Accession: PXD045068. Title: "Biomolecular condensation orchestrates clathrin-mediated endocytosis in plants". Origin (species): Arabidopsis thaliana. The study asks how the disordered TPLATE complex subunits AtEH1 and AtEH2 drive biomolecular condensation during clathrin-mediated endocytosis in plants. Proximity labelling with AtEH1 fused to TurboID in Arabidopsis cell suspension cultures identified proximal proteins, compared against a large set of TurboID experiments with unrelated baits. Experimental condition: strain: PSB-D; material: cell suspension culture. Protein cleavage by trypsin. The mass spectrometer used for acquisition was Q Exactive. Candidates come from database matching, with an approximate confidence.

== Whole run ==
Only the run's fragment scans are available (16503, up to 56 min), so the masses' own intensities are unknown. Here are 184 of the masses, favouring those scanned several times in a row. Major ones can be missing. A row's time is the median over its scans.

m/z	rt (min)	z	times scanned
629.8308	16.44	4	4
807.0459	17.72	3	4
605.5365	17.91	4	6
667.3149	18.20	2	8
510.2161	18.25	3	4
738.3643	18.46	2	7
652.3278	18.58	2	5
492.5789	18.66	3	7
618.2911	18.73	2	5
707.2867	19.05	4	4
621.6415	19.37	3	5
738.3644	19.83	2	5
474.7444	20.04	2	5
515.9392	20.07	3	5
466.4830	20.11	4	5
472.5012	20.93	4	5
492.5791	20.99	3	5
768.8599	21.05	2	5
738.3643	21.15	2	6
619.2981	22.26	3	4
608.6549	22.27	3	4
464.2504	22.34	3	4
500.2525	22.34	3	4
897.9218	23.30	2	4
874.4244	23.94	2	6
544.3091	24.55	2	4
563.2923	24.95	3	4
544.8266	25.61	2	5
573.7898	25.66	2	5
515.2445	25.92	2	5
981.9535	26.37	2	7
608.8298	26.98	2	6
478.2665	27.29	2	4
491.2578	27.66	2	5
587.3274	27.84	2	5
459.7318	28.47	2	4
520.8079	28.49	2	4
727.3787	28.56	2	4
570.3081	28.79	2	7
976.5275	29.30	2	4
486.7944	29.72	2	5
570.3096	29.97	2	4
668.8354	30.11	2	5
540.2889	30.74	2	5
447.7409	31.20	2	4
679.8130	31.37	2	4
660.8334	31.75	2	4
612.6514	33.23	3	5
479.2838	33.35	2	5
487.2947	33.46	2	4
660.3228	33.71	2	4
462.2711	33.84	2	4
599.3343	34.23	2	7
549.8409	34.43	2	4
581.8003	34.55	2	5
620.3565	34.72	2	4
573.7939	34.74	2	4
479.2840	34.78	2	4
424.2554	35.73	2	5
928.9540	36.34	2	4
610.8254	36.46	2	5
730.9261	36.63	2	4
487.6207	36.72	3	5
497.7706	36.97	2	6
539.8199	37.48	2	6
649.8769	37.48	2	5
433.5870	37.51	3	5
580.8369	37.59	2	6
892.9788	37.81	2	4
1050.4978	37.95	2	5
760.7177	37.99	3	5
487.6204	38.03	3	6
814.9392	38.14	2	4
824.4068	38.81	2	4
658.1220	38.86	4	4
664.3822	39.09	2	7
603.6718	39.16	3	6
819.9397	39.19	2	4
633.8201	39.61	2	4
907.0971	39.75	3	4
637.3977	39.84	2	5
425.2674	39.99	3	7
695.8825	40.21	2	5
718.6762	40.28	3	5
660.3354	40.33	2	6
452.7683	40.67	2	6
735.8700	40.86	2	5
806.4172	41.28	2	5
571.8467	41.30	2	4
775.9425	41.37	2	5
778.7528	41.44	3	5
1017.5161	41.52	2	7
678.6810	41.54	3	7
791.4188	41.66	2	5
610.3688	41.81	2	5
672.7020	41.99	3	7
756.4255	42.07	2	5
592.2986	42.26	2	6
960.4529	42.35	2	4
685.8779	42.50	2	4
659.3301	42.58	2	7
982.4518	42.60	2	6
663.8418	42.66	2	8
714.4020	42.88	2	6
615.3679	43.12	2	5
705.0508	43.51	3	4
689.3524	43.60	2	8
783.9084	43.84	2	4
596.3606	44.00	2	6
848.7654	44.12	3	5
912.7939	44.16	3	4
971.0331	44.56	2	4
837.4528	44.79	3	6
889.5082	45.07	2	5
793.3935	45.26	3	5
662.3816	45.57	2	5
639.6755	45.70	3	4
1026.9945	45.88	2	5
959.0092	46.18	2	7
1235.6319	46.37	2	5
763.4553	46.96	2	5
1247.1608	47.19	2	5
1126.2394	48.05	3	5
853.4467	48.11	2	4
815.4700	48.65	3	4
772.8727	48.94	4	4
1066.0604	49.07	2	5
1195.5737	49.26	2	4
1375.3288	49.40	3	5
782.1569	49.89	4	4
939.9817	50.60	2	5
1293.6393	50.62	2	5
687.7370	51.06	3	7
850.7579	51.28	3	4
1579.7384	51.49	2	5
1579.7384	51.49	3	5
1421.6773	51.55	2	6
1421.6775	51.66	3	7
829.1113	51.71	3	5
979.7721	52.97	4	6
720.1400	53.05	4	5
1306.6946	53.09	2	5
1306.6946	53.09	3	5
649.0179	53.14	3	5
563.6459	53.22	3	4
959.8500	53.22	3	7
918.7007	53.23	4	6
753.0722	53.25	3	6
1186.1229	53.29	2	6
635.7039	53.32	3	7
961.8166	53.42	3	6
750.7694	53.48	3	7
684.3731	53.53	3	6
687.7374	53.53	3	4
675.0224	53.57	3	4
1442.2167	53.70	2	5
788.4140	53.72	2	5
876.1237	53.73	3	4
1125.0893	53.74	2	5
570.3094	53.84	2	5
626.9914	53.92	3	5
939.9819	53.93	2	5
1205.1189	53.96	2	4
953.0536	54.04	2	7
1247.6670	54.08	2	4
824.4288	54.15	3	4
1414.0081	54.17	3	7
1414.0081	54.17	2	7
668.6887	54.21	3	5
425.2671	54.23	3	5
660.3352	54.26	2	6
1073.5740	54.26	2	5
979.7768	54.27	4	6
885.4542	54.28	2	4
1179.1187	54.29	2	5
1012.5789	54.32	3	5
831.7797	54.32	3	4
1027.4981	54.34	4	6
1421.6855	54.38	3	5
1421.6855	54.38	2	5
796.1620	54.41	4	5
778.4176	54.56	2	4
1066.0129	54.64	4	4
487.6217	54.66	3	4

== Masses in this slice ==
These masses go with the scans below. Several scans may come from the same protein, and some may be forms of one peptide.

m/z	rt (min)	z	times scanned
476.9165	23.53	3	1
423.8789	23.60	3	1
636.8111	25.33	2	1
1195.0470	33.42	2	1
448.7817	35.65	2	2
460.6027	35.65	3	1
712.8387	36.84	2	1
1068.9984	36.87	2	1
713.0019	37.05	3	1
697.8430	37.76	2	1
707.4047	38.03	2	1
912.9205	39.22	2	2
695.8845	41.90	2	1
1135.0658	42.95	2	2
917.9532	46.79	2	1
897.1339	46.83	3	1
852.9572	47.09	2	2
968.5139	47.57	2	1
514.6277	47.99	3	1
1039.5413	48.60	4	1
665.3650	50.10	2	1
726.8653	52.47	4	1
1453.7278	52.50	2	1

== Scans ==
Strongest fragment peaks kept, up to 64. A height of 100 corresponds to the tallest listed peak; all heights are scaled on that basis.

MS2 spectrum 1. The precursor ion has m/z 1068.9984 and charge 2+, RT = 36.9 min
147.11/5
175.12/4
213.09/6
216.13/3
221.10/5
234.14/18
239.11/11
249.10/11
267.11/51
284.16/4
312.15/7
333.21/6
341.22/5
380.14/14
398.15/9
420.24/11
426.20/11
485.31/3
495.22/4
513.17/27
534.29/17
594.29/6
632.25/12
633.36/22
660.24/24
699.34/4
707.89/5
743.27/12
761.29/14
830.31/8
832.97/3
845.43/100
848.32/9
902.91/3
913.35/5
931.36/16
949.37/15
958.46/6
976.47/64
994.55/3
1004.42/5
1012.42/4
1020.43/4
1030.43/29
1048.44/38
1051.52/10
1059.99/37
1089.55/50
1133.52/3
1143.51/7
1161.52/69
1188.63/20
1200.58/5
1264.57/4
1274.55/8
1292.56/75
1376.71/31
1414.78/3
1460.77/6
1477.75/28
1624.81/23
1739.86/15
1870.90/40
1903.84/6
What each peak is:
ion	m/z
y1 +K	147.11
y2 +S	234.14
y3 +V	333.21
y4 +S	420.24
y5 +N	534.29
y6 +V	633.36
y8 +PD	845.43
y9 +M	976.47
y10 +I	1089.55
y11 +V	1188.63
y13 +ST	1376.71
y14 +T	1477.75
y15 +F	1624.81
y16 +D	1739.86
y17 +M	1870.90
b2 +HE	267.11
b3 +M	398.15
b4 +D	513.17
b5 +F	660.24
b6 +T	761.29
b7 +S	848.32
b8 +T	949.37
b9 +V	1048.44
b10 +I	1161.52
b11 +M	1292.56
b16^2	902.91
b17 +V	1903.84
y2-H2O	216.13
y9-H2O	958.46
b2-H2O	249.10
b3-H2O	380.14
b6-H2O	743.27
b7-H2O	830.31
b8-H2O	931.36
b9-H2O	1030.43
b10-H2O	1143.51
b11-H2O	1274.55
a2	239.11
a5	632.25
a10	1133.52
a11	1264.57
parent-H2O^2	1059.99
internal PD	213.09
internal PDV	312.15
internal PDVN	426.20
Candidates:
  HEMDFTSTVIMPDVNSVSK (confidence 0.99)

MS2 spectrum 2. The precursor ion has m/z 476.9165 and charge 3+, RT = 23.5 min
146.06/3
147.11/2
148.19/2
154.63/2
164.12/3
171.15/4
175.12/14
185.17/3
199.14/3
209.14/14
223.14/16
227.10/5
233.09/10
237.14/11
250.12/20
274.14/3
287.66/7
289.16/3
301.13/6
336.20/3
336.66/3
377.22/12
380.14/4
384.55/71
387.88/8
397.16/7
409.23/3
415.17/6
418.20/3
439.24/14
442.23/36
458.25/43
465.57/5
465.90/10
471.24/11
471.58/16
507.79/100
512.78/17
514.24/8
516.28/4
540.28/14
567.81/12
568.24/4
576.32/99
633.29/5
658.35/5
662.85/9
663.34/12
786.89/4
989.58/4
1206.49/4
What each peak is:
ion	m/z
y1 +R	175.12
y3^2 +NR	223.14
y4^2 +E	287.66
y7^2 +VLE	458.25
y8^2 +V	507.79
y9^2 +H	576.32
y9^3	384.55
b3 +NYH	415.17
b4 +V	514.24
b3-H2O	397.16
a2	250.12
parent-NH3^3	471.24
internal VV-CO	171.15
internal VV	199.14
internal HV-CO	209.14
internal HV	237.14
internal YH	301.13
internal HVV	336.20
parent-NH3^3 M+1	471.58
Candidates:
  NYHVVLEENRR (confidence 0.99)

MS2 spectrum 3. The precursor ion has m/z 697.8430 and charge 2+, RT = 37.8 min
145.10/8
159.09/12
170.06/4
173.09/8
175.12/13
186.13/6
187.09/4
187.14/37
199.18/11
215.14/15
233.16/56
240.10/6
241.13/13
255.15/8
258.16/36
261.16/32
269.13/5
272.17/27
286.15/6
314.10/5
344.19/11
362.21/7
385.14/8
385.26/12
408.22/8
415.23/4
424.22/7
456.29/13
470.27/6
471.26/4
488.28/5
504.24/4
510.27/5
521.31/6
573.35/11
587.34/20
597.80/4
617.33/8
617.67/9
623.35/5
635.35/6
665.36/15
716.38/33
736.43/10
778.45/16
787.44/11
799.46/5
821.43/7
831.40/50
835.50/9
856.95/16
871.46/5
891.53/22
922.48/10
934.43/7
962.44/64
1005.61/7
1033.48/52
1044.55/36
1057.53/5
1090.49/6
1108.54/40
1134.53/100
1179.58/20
What each peak is:
ion	m/z
y1 +R	175.12
y2 +P	272.17
y3 +L	385.26
y4 +A	456.29
y5 +M	587.34
y6 +E	716.38
y7 +D	831.40
y8 +M	962.44
y9 +A	1033.48
y10 +T	1134.53
b2 +FL	261.16
b3 +T	362.21
y2-NH3	255.15
b3-H2O	344.19
b4-H2O	415.23
a2	233.16
internal TA-CO	145.10
internal TA	173.09
internal LT-CO	187.14
internal LT	215.14
Candidates:
  FLTAMDEMALPR (confidence 0.99)

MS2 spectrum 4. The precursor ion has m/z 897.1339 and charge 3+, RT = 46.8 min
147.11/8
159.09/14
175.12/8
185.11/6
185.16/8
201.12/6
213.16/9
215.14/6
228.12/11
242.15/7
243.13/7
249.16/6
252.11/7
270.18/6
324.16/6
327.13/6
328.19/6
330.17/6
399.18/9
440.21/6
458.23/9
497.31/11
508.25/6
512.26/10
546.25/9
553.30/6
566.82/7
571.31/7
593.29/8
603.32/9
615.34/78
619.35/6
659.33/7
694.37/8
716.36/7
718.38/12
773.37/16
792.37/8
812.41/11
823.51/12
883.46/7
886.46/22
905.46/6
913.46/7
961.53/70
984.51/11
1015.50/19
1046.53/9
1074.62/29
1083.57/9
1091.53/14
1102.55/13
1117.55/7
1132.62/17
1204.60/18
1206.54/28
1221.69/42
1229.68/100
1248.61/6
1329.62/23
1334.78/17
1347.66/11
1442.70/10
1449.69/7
What each peak is:
ion	m/z
y1 +K	147.11
y6	694.37
y10	1132.62
y10^2	566.82
y11 +P	1229.68
y11^2	615.34
b2 +NH	252.11
b3 +F	399.18
b4 +I	512.26
b5 +F	659.33
b5^2	330.17
b6 +N	773.37
b7 +I	886.46
b8 +E	1015.50
b8^2	508.25
b10-H2O^2	593.29
b12-H2O	1329.62
b13-H2O	1442.70
internal VL-CO	185.16
internal SL	201.12
internal VL	213.16
internal IE-CO	215.14
internal IE	243.13
internal PPE	324.16
Candidates:
  NHFIFNIESTGSLPPEVLFTEAVK (confidence 0.99)

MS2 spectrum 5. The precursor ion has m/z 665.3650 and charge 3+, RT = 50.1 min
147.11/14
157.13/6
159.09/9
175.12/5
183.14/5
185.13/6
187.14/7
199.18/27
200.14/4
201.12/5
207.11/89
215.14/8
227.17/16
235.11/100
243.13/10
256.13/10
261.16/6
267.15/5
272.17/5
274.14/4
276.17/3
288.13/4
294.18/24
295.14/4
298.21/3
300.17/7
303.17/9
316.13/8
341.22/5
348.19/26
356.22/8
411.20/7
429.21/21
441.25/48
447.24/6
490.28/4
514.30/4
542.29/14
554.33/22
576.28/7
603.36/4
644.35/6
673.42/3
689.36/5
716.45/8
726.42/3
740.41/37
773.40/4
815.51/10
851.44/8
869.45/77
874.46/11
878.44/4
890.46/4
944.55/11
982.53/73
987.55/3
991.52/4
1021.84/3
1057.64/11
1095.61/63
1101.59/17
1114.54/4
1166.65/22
What each peak is: none made
Candidates: no confident match

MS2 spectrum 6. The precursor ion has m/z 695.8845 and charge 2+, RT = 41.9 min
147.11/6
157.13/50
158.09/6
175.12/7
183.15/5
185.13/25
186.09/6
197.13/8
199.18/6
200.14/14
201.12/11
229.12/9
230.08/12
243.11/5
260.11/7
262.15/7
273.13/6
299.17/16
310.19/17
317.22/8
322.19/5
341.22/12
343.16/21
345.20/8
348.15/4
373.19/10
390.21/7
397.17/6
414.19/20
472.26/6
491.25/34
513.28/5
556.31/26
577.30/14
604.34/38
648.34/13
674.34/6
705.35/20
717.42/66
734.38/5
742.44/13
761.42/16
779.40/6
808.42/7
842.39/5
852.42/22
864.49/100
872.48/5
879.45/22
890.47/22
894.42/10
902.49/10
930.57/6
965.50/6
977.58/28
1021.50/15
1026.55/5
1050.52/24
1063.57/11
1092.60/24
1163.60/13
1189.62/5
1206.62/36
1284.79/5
What each peak is:
ion	m/z
y1 +R	175.12
y2 +S	262.15
y3 +Q	390.21
y4 +T	491.25
y5 +L	604.34
y6 +L	717.42
y7 +F	864.49
y8 +L	977.58
y9 +D	1092.60
y10 +N	1206.62
b2 +AL	185.13
b3 +N	299.17
b4 +D	414.19
y1-NH3	158.09
y3-NH3	373.19
y10-NH3	1189.62
b4-NH3	397.17
a2	157.13
internal DL-CO	201.12
internal DL	229.12
internal ND	230.08
internal LND	343.16
Candidates:
  ALNDLFLLTQSR (confidence 0.99)

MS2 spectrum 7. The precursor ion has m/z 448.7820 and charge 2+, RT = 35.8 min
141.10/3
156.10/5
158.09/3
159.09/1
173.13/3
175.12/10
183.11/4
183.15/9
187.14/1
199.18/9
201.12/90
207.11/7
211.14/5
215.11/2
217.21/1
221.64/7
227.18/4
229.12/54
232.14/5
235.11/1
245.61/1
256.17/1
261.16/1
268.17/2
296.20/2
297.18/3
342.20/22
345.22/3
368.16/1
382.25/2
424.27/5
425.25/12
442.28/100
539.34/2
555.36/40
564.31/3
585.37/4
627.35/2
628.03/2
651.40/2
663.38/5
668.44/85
What each peak is:
ion	m/z
y1 +R	175.12
y2 +G	232.14
y3 +L	345.22
y4 +P	442.28
y4^2	221.64
y5 +L	555.36
y6 +L	668.44
b2 +DI	229.12
b3 +L	342.20
y1-NH3	158.09
y2-NH3	215.11
y4-H2O	424.27
y4-NH3	425.25
a2	201.12
internal LP-CO	183.15
internal IL-CO	199.18
internal LP	211.14
internal IL	227.18
internal PLG	268.17
Candidates:
  DILLPLGR (confidence 0.99)

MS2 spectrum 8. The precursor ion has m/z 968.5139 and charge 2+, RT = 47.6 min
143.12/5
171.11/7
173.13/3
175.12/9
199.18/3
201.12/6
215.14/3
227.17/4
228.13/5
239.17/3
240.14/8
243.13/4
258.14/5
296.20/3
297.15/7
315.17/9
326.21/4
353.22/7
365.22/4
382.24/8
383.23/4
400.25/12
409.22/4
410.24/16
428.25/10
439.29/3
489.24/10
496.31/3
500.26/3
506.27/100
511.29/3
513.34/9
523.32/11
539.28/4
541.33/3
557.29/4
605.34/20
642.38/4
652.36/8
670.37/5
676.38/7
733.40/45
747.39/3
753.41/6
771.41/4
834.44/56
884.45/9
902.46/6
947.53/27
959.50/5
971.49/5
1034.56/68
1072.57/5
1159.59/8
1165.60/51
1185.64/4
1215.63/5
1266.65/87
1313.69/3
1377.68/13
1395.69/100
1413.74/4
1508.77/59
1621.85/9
What each peak is:
ion	m/z
y1 +R	175.12
y3 +SF	409.22
y4 +P	506.27
y5 +V	605.34
y6 +A	676.38
y7 +G	733.40
y8 +T	834.44
y9 +L	947.53
y10 +S	1034.56
y11 +M	1165.60
y12 +T	1266.65
y13 +E	1395.69
y14 +L	1508.77
y15 +L	1621.85
b2 +GL	171.11
b3 +G	228.13
b4 +S	315.17
b5 +L	428.25
b6 +L	541.33
b7 +E	670.37
b9 +TM	902.46
y4-NH3	489.24
y13-H2O	1377.68
b4-H2O	297.15
b5-H2O	410.24
b6-H2O	523.32
b7-H2O	652.36
b8-H2O	753.41
b9-H2O	884.45
b10-H2O	971.49
a2	143.12
a5	400.25
a6	513.34
a7	642.38
parent-H2O^2	959.50
internal LL-CO	199.18
internal SL	201.12
internal LT	215.14
internal LL	227.17
internal LGS-H2O	240.14
internal LE	243.13
internal LGS	258.14
Candidates:
  GLGSLLETMSLTGAVPSFR (confidence 0.99)

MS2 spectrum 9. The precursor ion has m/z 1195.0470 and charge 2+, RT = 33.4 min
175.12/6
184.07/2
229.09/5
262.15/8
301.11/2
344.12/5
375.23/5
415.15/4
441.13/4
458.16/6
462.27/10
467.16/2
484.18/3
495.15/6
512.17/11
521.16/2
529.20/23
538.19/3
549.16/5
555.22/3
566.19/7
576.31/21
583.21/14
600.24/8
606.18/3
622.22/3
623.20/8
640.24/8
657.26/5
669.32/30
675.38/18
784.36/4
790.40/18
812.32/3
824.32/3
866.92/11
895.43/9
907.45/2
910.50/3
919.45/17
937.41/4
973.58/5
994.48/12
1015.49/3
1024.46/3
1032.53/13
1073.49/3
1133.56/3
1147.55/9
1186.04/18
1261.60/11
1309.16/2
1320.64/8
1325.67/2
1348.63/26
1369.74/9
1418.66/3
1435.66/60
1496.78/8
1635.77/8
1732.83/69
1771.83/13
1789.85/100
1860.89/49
What each peak is:
ion	m/z
y1 +R	175.12
y2 +S	262.15
y3 +L	375.23
y4 +S	462.27
y5 +N	576.31
y6 +V	675.38
y7 +D	790.40
y8 +E	919.45
y9 +I	1032.53
y10 +D	1147.55
y11 +N	1261.60
y12 +S	1348.63
y13 +S	1435.66
y15 +SL	1635.77
y16 +P	1732.83
y16^2	866.92
y17 +G	1789.85
y17^2	895.43
y18 +A	1860.89
b2 +NN	229.09
b3 +D	344.12
b4 +N	458.16
b5 +A	529.20
b6 +A	600.24
b7 +G	657.26
y17-H2O	1771.83
b4-NH3	441.13
b5-NH3	512.17
b6-NH3	583.21
b7-NH3	640.24
b9-NH3	824.32
parent-H2O^2	1186.04
internal DNA	301.11
internal NDNA	415.15
Candidates:
  NNDNAAGPSLSSNDIEDVNSLSR (confidence 0.99)

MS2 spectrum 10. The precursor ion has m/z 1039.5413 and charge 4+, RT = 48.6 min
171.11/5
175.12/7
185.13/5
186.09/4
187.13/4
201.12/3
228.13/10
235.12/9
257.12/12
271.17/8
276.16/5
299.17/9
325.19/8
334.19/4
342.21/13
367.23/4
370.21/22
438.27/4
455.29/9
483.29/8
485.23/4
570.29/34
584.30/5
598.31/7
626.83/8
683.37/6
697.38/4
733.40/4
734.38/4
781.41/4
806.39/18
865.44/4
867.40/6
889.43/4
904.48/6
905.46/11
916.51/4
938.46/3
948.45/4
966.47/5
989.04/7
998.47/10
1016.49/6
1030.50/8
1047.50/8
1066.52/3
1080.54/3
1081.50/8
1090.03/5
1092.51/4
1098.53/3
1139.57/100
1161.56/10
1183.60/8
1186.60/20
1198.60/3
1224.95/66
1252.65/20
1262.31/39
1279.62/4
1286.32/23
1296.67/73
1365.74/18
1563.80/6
What each peak is:
ion	m/z
y1 +R	175.12
y2 +T	276.16
y8	806.39
y9 +V	905.46
y11 +PH	1139.57
y11^2	570.29
y12 +L	1252.65
y12^2	626.83
y13 +L	1365.74
y13^2	683.37
y19^2	989.04
y24^2	1296.67
y32^3	1186.60
y33^3 +D	1224.95
y35^3 +AL	1286.32
b2 +LG	171.11
b3 +G	228.13
b4 +A	299.17
b5 +A	370.21
b6 +L	483.29
b7 +D	598.31
b8 +V	697.38
b19^2	1016.49
b20^2 +F	1090.03
a4	271.17
a5	342.21
a6	455.29
internal GGA	186.09
internal TV	201.12
internal PH	235.12
internal GGAA	257.12
internal PHV	334.19
Candidates:
  LGGAALDVFEQEPHVPEELFGLENVVLLPHVGSGTVETR (confidence 0.90)

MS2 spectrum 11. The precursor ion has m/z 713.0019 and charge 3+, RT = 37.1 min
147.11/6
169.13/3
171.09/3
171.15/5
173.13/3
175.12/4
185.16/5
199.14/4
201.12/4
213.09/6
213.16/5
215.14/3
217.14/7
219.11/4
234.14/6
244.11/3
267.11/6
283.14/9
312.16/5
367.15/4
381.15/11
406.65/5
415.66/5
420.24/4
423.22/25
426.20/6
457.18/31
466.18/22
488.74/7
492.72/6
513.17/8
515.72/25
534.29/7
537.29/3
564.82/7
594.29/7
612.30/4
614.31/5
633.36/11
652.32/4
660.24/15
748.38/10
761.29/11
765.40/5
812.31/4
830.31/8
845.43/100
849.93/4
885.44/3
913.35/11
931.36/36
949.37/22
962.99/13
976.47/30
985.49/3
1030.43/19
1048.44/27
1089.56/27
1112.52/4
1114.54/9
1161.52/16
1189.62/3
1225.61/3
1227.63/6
The same neutral mass as scan 1, in a different charge state and at about the same time. Recurring here: that scan's y1, y2, y4, y5, y6, y8, y9 and y10.
What each peak is:
ion	m/z
y1 +K	147.11
y2 +S	234.14
y4 +SV	420.24
y5 +N	534.29
y6 +V	633.36
y7 +D	748.38
y8 +P	845.43
y8^2	423.22
y9 +M	976.47
y9^2	488.74
y10 +I	1089.56
b2 +HE	267.11
b5 +MDF	660.24
b6 +T	761.29
b6^2	381.15
b8 +ST	949.37
b9 +V	1048.44
b10 +I	1161.52
b7-H2O	830.31
b7-H2O^2	415.66
b8-H2O	931.36
b8-H2O^2	466.18
b9-H2O	1030.43
b9-H2O^2	515.72
internal VI-CO	185.16
internal PD	213.09
internal VI	213.16
internal PDV	312.16
internal PDVN	426.20
internal PDVNSV	612.30
Candidates:
  HEMDFTSTVIMPDVNSVSK (confidence 0.99)

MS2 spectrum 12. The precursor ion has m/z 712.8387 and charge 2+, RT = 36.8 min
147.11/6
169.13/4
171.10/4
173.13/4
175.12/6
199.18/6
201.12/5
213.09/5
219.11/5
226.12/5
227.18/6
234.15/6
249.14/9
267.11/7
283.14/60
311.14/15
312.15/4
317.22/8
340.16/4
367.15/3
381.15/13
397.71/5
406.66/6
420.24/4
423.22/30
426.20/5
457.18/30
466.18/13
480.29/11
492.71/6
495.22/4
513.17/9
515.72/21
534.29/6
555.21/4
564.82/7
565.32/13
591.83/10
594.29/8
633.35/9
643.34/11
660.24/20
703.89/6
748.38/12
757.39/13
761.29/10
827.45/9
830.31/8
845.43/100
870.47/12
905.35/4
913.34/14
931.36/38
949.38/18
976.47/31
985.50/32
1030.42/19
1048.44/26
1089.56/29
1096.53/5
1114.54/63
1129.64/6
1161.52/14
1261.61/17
What each peak is:
ion	m/z
y1 +K	147.11
y3 +GL	317.22
y4 +Y	480.29
y5 +Y	643.34
y6 +N	757.39
y7 +L	870.47
y8 +D	985.50
y9 +E	1114.54
y10 +F	1261.61
b2 +YF	311.14
b4 +ED	555.21
y9-H2O	1096.53
a2	283.14
Candidates:
  YFEDLNYYGLK (confidence 0.99)
Likely interfering peptide: HEMDFTSTVIMPDVNSVSK (3+), giving y2 234.15, y4 420.24, y5 534.29, b5 660.24, y7 748.38, b6 761.29, y8 845.43, b8 949.38, y9 976.47, b9 1048.44, y10 1089.56, b10 1161.52

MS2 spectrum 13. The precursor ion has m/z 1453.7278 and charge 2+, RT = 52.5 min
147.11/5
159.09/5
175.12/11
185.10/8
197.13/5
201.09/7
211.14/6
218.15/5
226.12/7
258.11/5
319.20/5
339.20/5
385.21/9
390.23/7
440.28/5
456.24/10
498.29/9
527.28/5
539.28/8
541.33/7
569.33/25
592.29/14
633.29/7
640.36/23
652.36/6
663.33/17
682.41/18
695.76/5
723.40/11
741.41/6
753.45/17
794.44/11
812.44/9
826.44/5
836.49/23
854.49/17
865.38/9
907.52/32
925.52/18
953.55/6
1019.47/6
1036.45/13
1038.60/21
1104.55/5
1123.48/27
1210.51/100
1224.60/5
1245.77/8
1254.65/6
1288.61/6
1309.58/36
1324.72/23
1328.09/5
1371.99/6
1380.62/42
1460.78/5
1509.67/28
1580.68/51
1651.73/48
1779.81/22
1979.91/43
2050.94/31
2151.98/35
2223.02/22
What each peak is:
ion	m/z
y1 +K	147.11
y2 +A	218.15
y3 +T	319.20
y4 +A	390.23
y6 +SD	592.29
y7 +A	663.33
y9 +SD	865.38
y11 +GN	1036.45
y12 +S	1123.48
y13 +S	1210.51
y14 +V	1309.58
y15 +A	1380.62
y16 +E	1509.67
y17 +A	1580.68
y18 +A	1651.73
y19 +Q	1779.81
y21 +LS	1979.91
y22 +A	2050.94
y23 +T	2151.98
y24 +A	2223.02
b5	498.29
b6 +A	569.33
b7 +L	682.41
b8 +A	753.45
b9 +T	854.49
b10 +A	925.52
b11 +L	1038.60
b14 +SQA	1324.72
b9-H2O	836.49
b10-H2O	907.52
a6	541.33
internal AE	201.09
internal ALAE	385.21
Candidates:
  LALAEALATALSQAAEAVSSGNSDASDATAK as its M+2 isotope (confidence 0.99)

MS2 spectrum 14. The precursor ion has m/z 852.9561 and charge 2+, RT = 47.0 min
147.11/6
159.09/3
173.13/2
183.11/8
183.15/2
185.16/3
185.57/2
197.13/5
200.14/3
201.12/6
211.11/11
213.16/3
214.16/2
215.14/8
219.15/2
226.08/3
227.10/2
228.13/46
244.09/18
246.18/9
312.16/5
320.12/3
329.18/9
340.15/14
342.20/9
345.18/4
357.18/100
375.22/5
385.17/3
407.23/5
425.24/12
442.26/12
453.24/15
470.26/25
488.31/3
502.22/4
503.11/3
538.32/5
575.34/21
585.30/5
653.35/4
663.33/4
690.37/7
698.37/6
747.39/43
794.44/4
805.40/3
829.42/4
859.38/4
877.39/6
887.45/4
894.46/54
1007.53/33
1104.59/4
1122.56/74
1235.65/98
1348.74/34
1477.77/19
What each peak is:
ion	m/z
y1 +K	147.11
y2 +V	246.18
y3 +E	375.22
y4 +L	488.31
y5 +S	575.34
y6 +D	690.37
y7 +G	747.39
y8 +F	894.46
y9 +L	1007.53
y10 +D	1122.56
y11 +L	1235.65
y12 +I	1348.74
y13 +E	1477.77
b2 +LN	228.13
b3 +E	357.18
b4 +I	470.26
b6 +LD	698.37
b2-NH3	211.11
b3-NH3	340.15
b4-NH3	453.24
a2	200.14
a3	329.18
a4	442.26
internal SL-CO	173.13
internal SL-H2O	183.11
internal SL	201.12
internal NE-H2O	226.08
internal NE	244.09
internal ILD	342.20
Candidates:
  LNEILDLFGDSLEVK (confidence 0.99)

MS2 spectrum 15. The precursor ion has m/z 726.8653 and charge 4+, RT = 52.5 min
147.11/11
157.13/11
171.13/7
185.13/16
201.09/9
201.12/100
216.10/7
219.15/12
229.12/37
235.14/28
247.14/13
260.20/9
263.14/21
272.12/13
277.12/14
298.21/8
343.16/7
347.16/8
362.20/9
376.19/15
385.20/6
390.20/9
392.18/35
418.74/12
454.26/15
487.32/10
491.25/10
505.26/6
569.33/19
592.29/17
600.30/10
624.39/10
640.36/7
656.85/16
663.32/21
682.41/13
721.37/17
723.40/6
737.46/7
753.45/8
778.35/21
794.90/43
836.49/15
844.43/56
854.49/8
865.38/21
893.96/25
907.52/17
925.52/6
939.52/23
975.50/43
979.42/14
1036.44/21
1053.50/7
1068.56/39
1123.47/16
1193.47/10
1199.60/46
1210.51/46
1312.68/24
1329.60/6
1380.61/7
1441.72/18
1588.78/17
What each peak is:
ion	m/z
y1 +K	147.11
y5	505.26
y6 +S	592.29
y7 +A	663.32
y8 +D	778.35
y9 +S	865.38
y10 +N	979.42
y11 +G	1036.44
y12 +S	1123.47
y13 +S	1210.51
y15 +AV	1380.61
b2 +LA	185.13
b3 +L	298.21
b6 +AEA	569.33
b7 +L	682.41
b8 +A	753.45
b9 +T	854.49
b10 +A	925.52
y2-NH3	201.12
y13-NH3	1193.47
b9-H2O	836.49
b10-H2O	907.52
a2	157.13
internal AEA	272.12
internal AAEA	343.16
internal ALAE	385.20
Candidates:
  LALAEALATALSQAAEAVSSGNSDASDATAK (confidence 0.99)
Likely interfering peptide: DIYVVFELMESDLHQVIK (3+), giving b2 229.12, y2 260.20, b3 392.18, y4 487.32, b4 491.25, y6 737.46, y8 939.52, y9 1068.56, y10 1199.60, y11 1312.68, y12 1441.72

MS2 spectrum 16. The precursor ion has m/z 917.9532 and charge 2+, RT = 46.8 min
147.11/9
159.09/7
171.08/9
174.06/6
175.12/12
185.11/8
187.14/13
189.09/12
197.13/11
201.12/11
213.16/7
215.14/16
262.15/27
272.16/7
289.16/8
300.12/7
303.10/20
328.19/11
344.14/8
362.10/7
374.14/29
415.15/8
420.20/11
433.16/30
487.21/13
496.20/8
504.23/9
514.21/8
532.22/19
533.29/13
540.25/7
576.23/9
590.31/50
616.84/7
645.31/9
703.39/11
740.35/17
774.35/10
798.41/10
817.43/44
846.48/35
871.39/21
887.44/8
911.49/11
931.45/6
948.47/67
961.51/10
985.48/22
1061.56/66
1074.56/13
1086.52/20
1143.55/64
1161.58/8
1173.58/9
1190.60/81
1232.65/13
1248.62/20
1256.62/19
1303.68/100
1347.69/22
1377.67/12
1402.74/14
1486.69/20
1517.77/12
What each peak is:
ion	m/z
y1 +R	175.12
y2 +N	289.16
y3 +M	420.20
y4 +L	533.29
y5 +G	590.31
y6 +I	703.39
y7 +N	817.43
y8 +M	948.47
y9 +L	1061.56
y10 +E	1190.60
y11 +L	1303.68
y12 +V	1402.74
y13 +D	1517.77
b2 +ST	189.09
b4 +ED	433.16
b5 +V	532.22
b6 +L	645.31
b7 +E	774.35
b8 +L	887.44
y8-NH3	931.45
y10-NH3	1173.58
b2-H2O	171.08
b3-H2O	300.12
b4-H2O	415.15
b5-H2O	514.21
a5	504.23
internal VL	213.16
internal DVL	328.19
internal EDV	344.14
Candidates:
  STEDVLELMNIGLMNR (confidence 0.99)

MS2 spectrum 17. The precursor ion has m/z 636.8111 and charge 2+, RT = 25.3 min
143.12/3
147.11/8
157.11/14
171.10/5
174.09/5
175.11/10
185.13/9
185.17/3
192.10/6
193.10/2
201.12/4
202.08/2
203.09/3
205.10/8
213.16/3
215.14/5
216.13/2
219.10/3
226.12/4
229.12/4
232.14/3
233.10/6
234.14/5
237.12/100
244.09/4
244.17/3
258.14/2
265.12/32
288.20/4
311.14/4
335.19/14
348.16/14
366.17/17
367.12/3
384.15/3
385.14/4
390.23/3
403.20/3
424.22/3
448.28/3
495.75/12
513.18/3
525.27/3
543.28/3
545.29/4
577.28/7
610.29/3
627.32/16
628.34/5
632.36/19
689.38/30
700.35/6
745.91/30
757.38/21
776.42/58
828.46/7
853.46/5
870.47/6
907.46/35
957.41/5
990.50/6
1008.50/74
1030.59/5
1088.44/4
What each peak is:
ion	m/z
y1 +K	147.11
y2 +S	234.14
y3 +T	335.19
y4 +I	448.28
y6 +PS	632.36
y7 +G	689.38
y8 +S	776.42
y9 +M	907.46
y10 +T	1008.50
b2 +TY	265.12
b3 +T	366.17
y2-H2O	216.13
y10-H2O	990.50
y10-H2O^2	495.75
y11-H2O^2	577.28
b3-H2O	348.16
a2	237.12
internal SI	201.12
internal TM-CO	205.10
internal IT	215.14
internal TM	233.10
Candidates:
  TYTMSGPSITSK (confidence 0.99)

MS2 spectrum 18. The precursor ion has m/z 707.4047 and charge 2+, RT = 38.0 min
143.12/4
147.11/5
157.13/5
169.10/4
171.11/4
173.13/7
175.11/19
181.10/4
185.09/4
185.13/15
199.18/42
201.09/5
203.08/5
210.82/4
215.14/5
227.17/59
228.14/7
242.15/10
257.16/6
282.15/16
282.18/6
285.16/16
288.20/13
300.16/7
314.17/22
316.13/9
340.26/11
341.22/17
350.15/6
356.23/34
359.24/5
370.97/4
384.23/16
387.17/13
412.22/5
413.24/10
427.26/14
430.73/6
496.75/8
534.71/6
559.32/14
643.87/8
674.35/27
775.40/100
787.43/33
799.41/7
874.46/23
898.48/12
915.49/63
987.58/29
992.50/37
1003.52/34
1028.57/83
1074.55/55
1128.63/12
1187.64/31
What each peak is:
ion	m/z
y1 +K	147.11
y7	775.40
y8 +V	874.46
y9 +E	1003.52
y10 +A	1074.55
y11 +I	1187.64
b2 +IL	227.17
b3 +I	340.26
a2	199.18
internal AEV-H2O	282.15
internal AEV	300.16
internal IAE	314.17
internal PSM	316.13
internal PSMA	387.17
internal IAEV	413.24
internal LIAE	427.26
Candidates:
  ILIAEVPSMAIEK (confidence 0.99)
Likely interfering peptide: GGIGVIQIDEAALR (2+), giving b3 228.14, b4 285.16, y2 288.20, y3 359.24, b5 384.23, y5 559.32, y6 674.35, y7 787.43, y8 915.49, y9 1028.57

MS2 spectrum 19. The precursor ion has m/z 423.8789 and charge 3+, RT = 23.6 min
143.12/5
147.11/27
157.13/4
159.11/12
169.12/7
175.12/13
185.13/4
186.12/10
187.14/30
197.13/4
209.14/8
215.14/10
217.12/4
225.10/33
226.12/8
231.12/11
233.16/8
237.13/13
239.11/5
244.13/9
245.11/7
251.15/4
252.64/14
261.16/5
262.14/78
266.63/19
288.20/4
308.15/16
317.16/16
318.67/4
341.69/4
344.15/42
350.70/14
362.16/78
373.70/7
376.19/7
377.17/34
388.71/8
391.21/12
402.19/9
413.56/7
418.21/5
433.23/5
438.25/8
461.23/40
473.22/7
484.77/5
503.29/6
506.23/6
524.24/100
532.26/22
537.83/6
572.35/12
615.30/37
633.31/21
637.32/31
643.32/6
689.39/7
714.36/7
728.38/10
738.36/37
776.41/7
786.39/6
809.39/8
What each peak is:
ion	m/z
y1 +K	147.11
y2 +D	262.14
y3 +D	377.17
y4 +F	524.24
y5 +L	637.32
y6 +T	738.36
b2 +SH	225.10
b3 +H	362.16
b4 +V	461.23
b4^2	231.12
b5 +A	532.26
b5^2	266.63
b6 +T	633.31
b6^2	317.16
b7^2 +L	373.70
y2-H2O	244.13
y2-NH3	245.11
y4-H2O	506.23
b3-H2O	344.15
b6-H2O	615.30
b6-H2O^2	308.15
b7-H2O	728.38
a4	433.23
internal TL-CO	187.14
internal TL-H2O	197.13
internal HV-CO	209.14
internal TL	215.14
internal LF-CO	233.16
internal HV	237.13
internal LF	261.16
internal LFD	376.19
Candidates:
  SHHVATLFDDK (confidence 0.99)

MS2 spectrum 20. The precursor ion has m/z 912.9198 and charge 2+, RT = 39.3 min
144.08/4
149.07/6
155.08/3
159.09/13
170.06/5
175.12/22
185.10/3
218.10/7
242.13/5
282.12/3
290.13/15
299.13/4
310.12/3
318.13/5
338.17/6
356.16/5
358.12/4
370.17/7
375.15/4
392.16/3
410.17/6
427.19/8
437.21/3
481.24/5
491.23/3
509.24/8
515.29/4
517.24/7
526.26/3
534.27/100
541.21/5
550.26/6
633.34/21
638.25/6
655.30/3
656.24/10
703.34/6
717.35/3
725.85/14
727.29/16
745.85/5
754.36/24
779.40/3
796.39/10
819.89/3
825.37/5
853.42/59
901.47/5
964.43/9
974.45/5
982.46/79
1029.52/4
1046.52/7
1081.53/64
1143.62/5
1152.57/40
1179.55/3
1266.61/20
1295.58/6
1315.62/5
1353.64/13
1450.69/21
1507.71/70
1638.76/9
What each peak is:
ion	m/z
y1 +R	175.12
y3 +FD	437.21
y4 +P	534.27
y5 +V	633.34
y6 +Y	796.39
y7 +G	853.42
y8 +E	982.46
y9 +V	1081.53
y10 +A	1152.57
y11 +N	1266.61
y12 +S	1353.64
y13 +P	1450.69
y13^2	725.85
y14 +G	1507.71
y14^2	754.36
y15 +M	1638.76
y15^2	819.89
b2 +WM	318.13
b3 +G	375.15
y4-NH3	517.24
y14-NH3^2	745.85
b6-NH3	656.24
b7-NH3	727.29
b8-H2O	825.37
a2	290.13
internal GP	155.08
internal PSN	299.13
internal GPSN	356.16
internal PSNA	370.17
immonium W	159.09
Candidates:
  WMGPSNAVEGYVPFDR (confidence 0.99)

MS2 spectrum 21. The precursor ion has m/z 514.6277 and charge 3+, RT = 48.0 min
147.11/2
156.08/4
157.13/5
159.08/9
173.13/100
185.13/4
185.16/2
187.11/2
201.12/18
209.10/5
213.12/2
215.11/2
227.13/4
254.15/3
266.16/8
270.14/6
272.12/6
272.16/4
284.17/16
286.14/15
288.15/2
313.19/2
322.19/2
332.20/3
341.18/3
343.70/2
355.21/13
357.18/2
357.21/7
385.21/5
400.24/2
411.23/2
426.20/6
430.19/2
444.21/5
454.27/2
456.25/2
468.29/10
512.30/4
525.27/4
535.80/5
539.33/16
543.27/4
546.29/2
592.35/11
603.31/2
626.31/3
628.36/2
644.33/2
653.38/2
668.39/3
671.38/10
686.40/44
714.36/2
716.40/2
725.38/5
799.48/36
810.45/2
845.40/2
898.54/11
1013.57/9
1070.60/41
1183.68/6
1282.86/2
What each peak is:
ion	m/z
y1 +K	147.11
y2 +H	284.17
y3 +A	355.21
y4 +L	468.29
y5 +A	539.33
y6 +F	686.40
y6^2	343.70
y7 +I	799.48
y7^2	400.24
y8 +V	898.54
y9 +D	1013.57
y10 +G	1070.60
y10^2	535.80
y11 +L	1183.68
y11^2	592.35
y13^2 +SA	671.38
b2 +SL	201.12
b3 +S	288.15
b7	644.33
y2-H2O	266.16
b3-H2O	270.14
b4-H2O	341.18
b5-H2O	454.27
b7-H2O	626.31
b8-H2O	725.38
a2	173.13
internal AL-CO	157.13
internal SA	159.08
internal AL	185.13
internal AH	209.10
internal LSA-H2O	254.15
internal GDV	272.12
internal LSA	272.16
internal LGD	286.14
internal LAH	322.19
internal IFA	332.20
internal ALGD	357.18
internal LGDV	385.21
Candidates:
  SLSALGDVIFALAHK (confidence 0.99)

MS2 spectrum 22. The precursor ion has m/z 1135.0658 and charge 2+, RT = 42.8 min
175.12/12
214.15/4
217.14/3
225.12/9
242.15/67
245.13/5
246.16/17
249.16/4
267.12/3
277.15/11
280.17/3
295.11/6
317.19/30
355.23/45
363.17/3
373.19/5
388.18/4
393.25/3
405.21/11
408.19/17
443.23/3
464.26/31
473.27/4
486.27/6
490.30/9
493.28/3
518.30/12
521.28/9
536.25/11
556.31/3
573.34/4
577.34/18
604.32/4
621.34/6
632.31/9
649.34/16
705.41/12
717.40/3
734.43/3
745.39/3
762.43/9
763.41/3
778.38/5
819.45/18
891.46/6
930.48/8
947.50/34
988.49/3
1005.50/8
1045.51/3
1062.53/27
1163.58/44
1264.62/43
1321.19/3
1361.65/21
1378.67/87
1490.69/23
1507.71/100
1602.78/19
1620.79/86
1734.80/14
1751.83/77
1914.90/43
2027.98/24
What each peak is:
ion	m/z
y1 +R	175.12
y2 +A	246.16
y3 +A	317.19
y4 +F	464.26
y5 +L	577.34
y6 +Q	705.41
y7 +N	819.45
y8 +Q	947.50
y9 +D	1062.53
y10 +T	1163.58
y11 +T	1264.62
y12 +N	1378.67
y13 +E	1507.71
y14 +L	1620.79
y15 +M	1751.83
y16 +Y	1914.90
y17 +L	2027.98
b2 +LQ	242.15
b3 +L	355.23
b4 +Y	518.30
b5 +M	649.34
b6 +L	762.43
b7 +E	891.46
b8 +N	1005.50
y8-NH3	930.48
y9-NH3	1045.51
y12-NH3	1361.65
y13-NH3	1490.69
y14-H2O	1602.78
y15-NH3	1734.80
b2-NH3	225.12
b5-NH3	632.31
b6-NH3	745.39
b8-NH3	988.49
a2	214.15
a4	490.30
a5	621.34
a6	734.43
internal ML-CO	217.14
internal ML	245.13
internal LY-CO	249.16
internal YM-CO	267.12
internal LY	277.15
internal YM	295.11
internal QLY	405.21
internal LYM	408.19
internal LYML	521.28
internal QLYM	536.25
Candidates:
  LQLYMLENTTDQNQLFAAR (confidence 0.99)

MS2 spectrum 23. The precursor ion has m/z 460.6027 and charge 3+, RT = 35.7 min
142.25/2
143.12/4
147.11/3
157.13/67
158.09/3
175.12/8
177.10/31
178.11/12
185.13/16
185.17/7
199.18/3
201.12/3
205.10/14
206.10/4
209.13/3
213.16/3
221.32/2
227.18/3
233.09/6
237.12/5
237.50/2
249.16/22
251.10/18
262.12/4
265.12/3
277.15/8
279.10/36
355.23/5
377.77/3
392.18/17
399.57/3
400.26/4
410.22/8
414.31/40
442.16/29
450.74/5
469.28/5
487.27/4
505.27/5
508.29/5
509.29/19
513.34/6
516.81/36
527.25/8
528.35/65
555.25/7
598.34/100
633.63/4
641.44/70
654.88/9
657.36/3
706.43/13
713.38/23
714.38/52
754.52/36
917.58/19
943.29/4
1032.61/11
What each peak is:
ion	m/z
y1 +K	147.11
y3 +PK[Trimethyl]	414.31
y4 +N	528.35
y5 +L	641.44
y6 +L	754.52
y6^2	377.77
y7 +Y	917.58
y8 +D	1032.61
y8^2	516.81
y9^2 +Y	598.34
y10^2 +L	654.88
b2 +AL	185.13
y8-NH3^2	508.29
a2	157.13
internal LL-CO	199.18
internal LL	227.18
internal LY-CO	249.16
internal YD-CO	251.10
internal LY	277.15
internal YD	279.10
internal LYD	392.18
internal YDY	442.16
internal DYLL	505.27
Candidates:
  ALYDYLLNPK[Trimethyl]K (confidence 0.85)
  something unlisted (confidence 0.15)

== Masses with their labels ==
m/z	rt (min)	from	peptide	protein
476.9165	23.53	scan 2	NYHVVLEENRR	KIN14J
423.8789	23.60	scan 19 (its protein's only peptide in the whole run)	SHHVATLFDDK	RanGAP1 interacting protein (Q8L869) (rests on one peptide)
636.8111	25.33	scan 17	TYTMSGPSITSK	KIN14J
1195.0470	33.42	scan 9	NNDNAAGPSLSSNDIEDVNSLSR	At5g26760
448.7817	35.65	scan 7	DILLPLGR	At5g26760
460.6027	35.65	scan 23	ALYDYLLNPK[Trimethyl]K	CYTC-1
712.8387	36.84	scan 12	YFEDLNYYGLK	KIN14J
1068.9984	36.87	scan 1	HEMDFTSTVIMPDVNSVSK	At5g26760
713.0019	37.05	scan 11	HEMDFTSTVIMPDVNSVSK	At5g26760
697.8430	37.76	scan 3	FLTAMDEMALPR	KIN14J
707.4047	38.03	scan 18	ILIAEVPSMAIEK	hypothetical protein (A0A384LJA0)
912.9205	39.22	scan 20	WMGPSNAVEGYVPFDR	At5g26760
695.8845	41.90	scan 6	ALNDLFLLTQSR	KIN14J
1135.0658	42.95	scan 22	LQLYMLENTTDQNQLFAAR	At5g26760
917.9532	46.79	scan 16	STEDVLELMNIGLMNR	KIN14J (or a close relative)
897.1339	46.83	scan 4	NHFIFNIESTGSLPPEVLFTEAVK	hypothetical protein (A0A384LJA0)
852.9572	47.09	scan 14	LNEILDLFGDSLEVK	At5g26760
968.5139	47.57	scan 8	GLGSLLETMSLTGAVPSFR	At5g26760
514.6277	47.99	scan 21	SLSALGDVIFALAHK	KIN14J (or a close relative)
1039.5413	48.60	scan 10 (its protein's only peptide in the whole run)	LGGAALDVFEQEPHVPEELFGLENVVLLPHVGSGTVETR	HPR2 (rests on one peptide)
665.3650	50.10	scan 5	unknown	-
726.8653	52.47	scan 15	LALAEALATALSQAAEAVSSGNSDASDATAK	At5g26760
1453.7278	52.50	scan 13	LALAEALATALSQAAEAVSSGNSDASDATAK as its M+2 isotope	At5g26760

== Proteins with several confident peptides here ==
- Scans 1, 7, 8, 9, 11, 13, 14, 15, 20 and 22: 8 peptides of Putative RNA polymerase II subunit B1 CTD phosphatase RPAP2 homolog (At5g26760, F4K1B1). These scans cover residues 17-35, 122-136, 168-183, 201-219, 447-500, 651-669 and 718-725 of its 735 residues.
- Scans 2, 3, 6, 12, 16, 17 and 21: 7 peptides of Kinesin-like protein KIN-14J (KIN14J, B3H6Z8). These scans cover residues 105-116, 431-441, 451-461, 563-574, 583-594, 650-665 and 732-746 of its 1071 residues. 2 of the peptides could also come from a close relative.
- Scans 4 and 18: 2 peptides of hypothetical protein (AXX17_At1g53940, A0A384LJA0). These scans cover residues 104-116 and 340-363 of its 375 residues.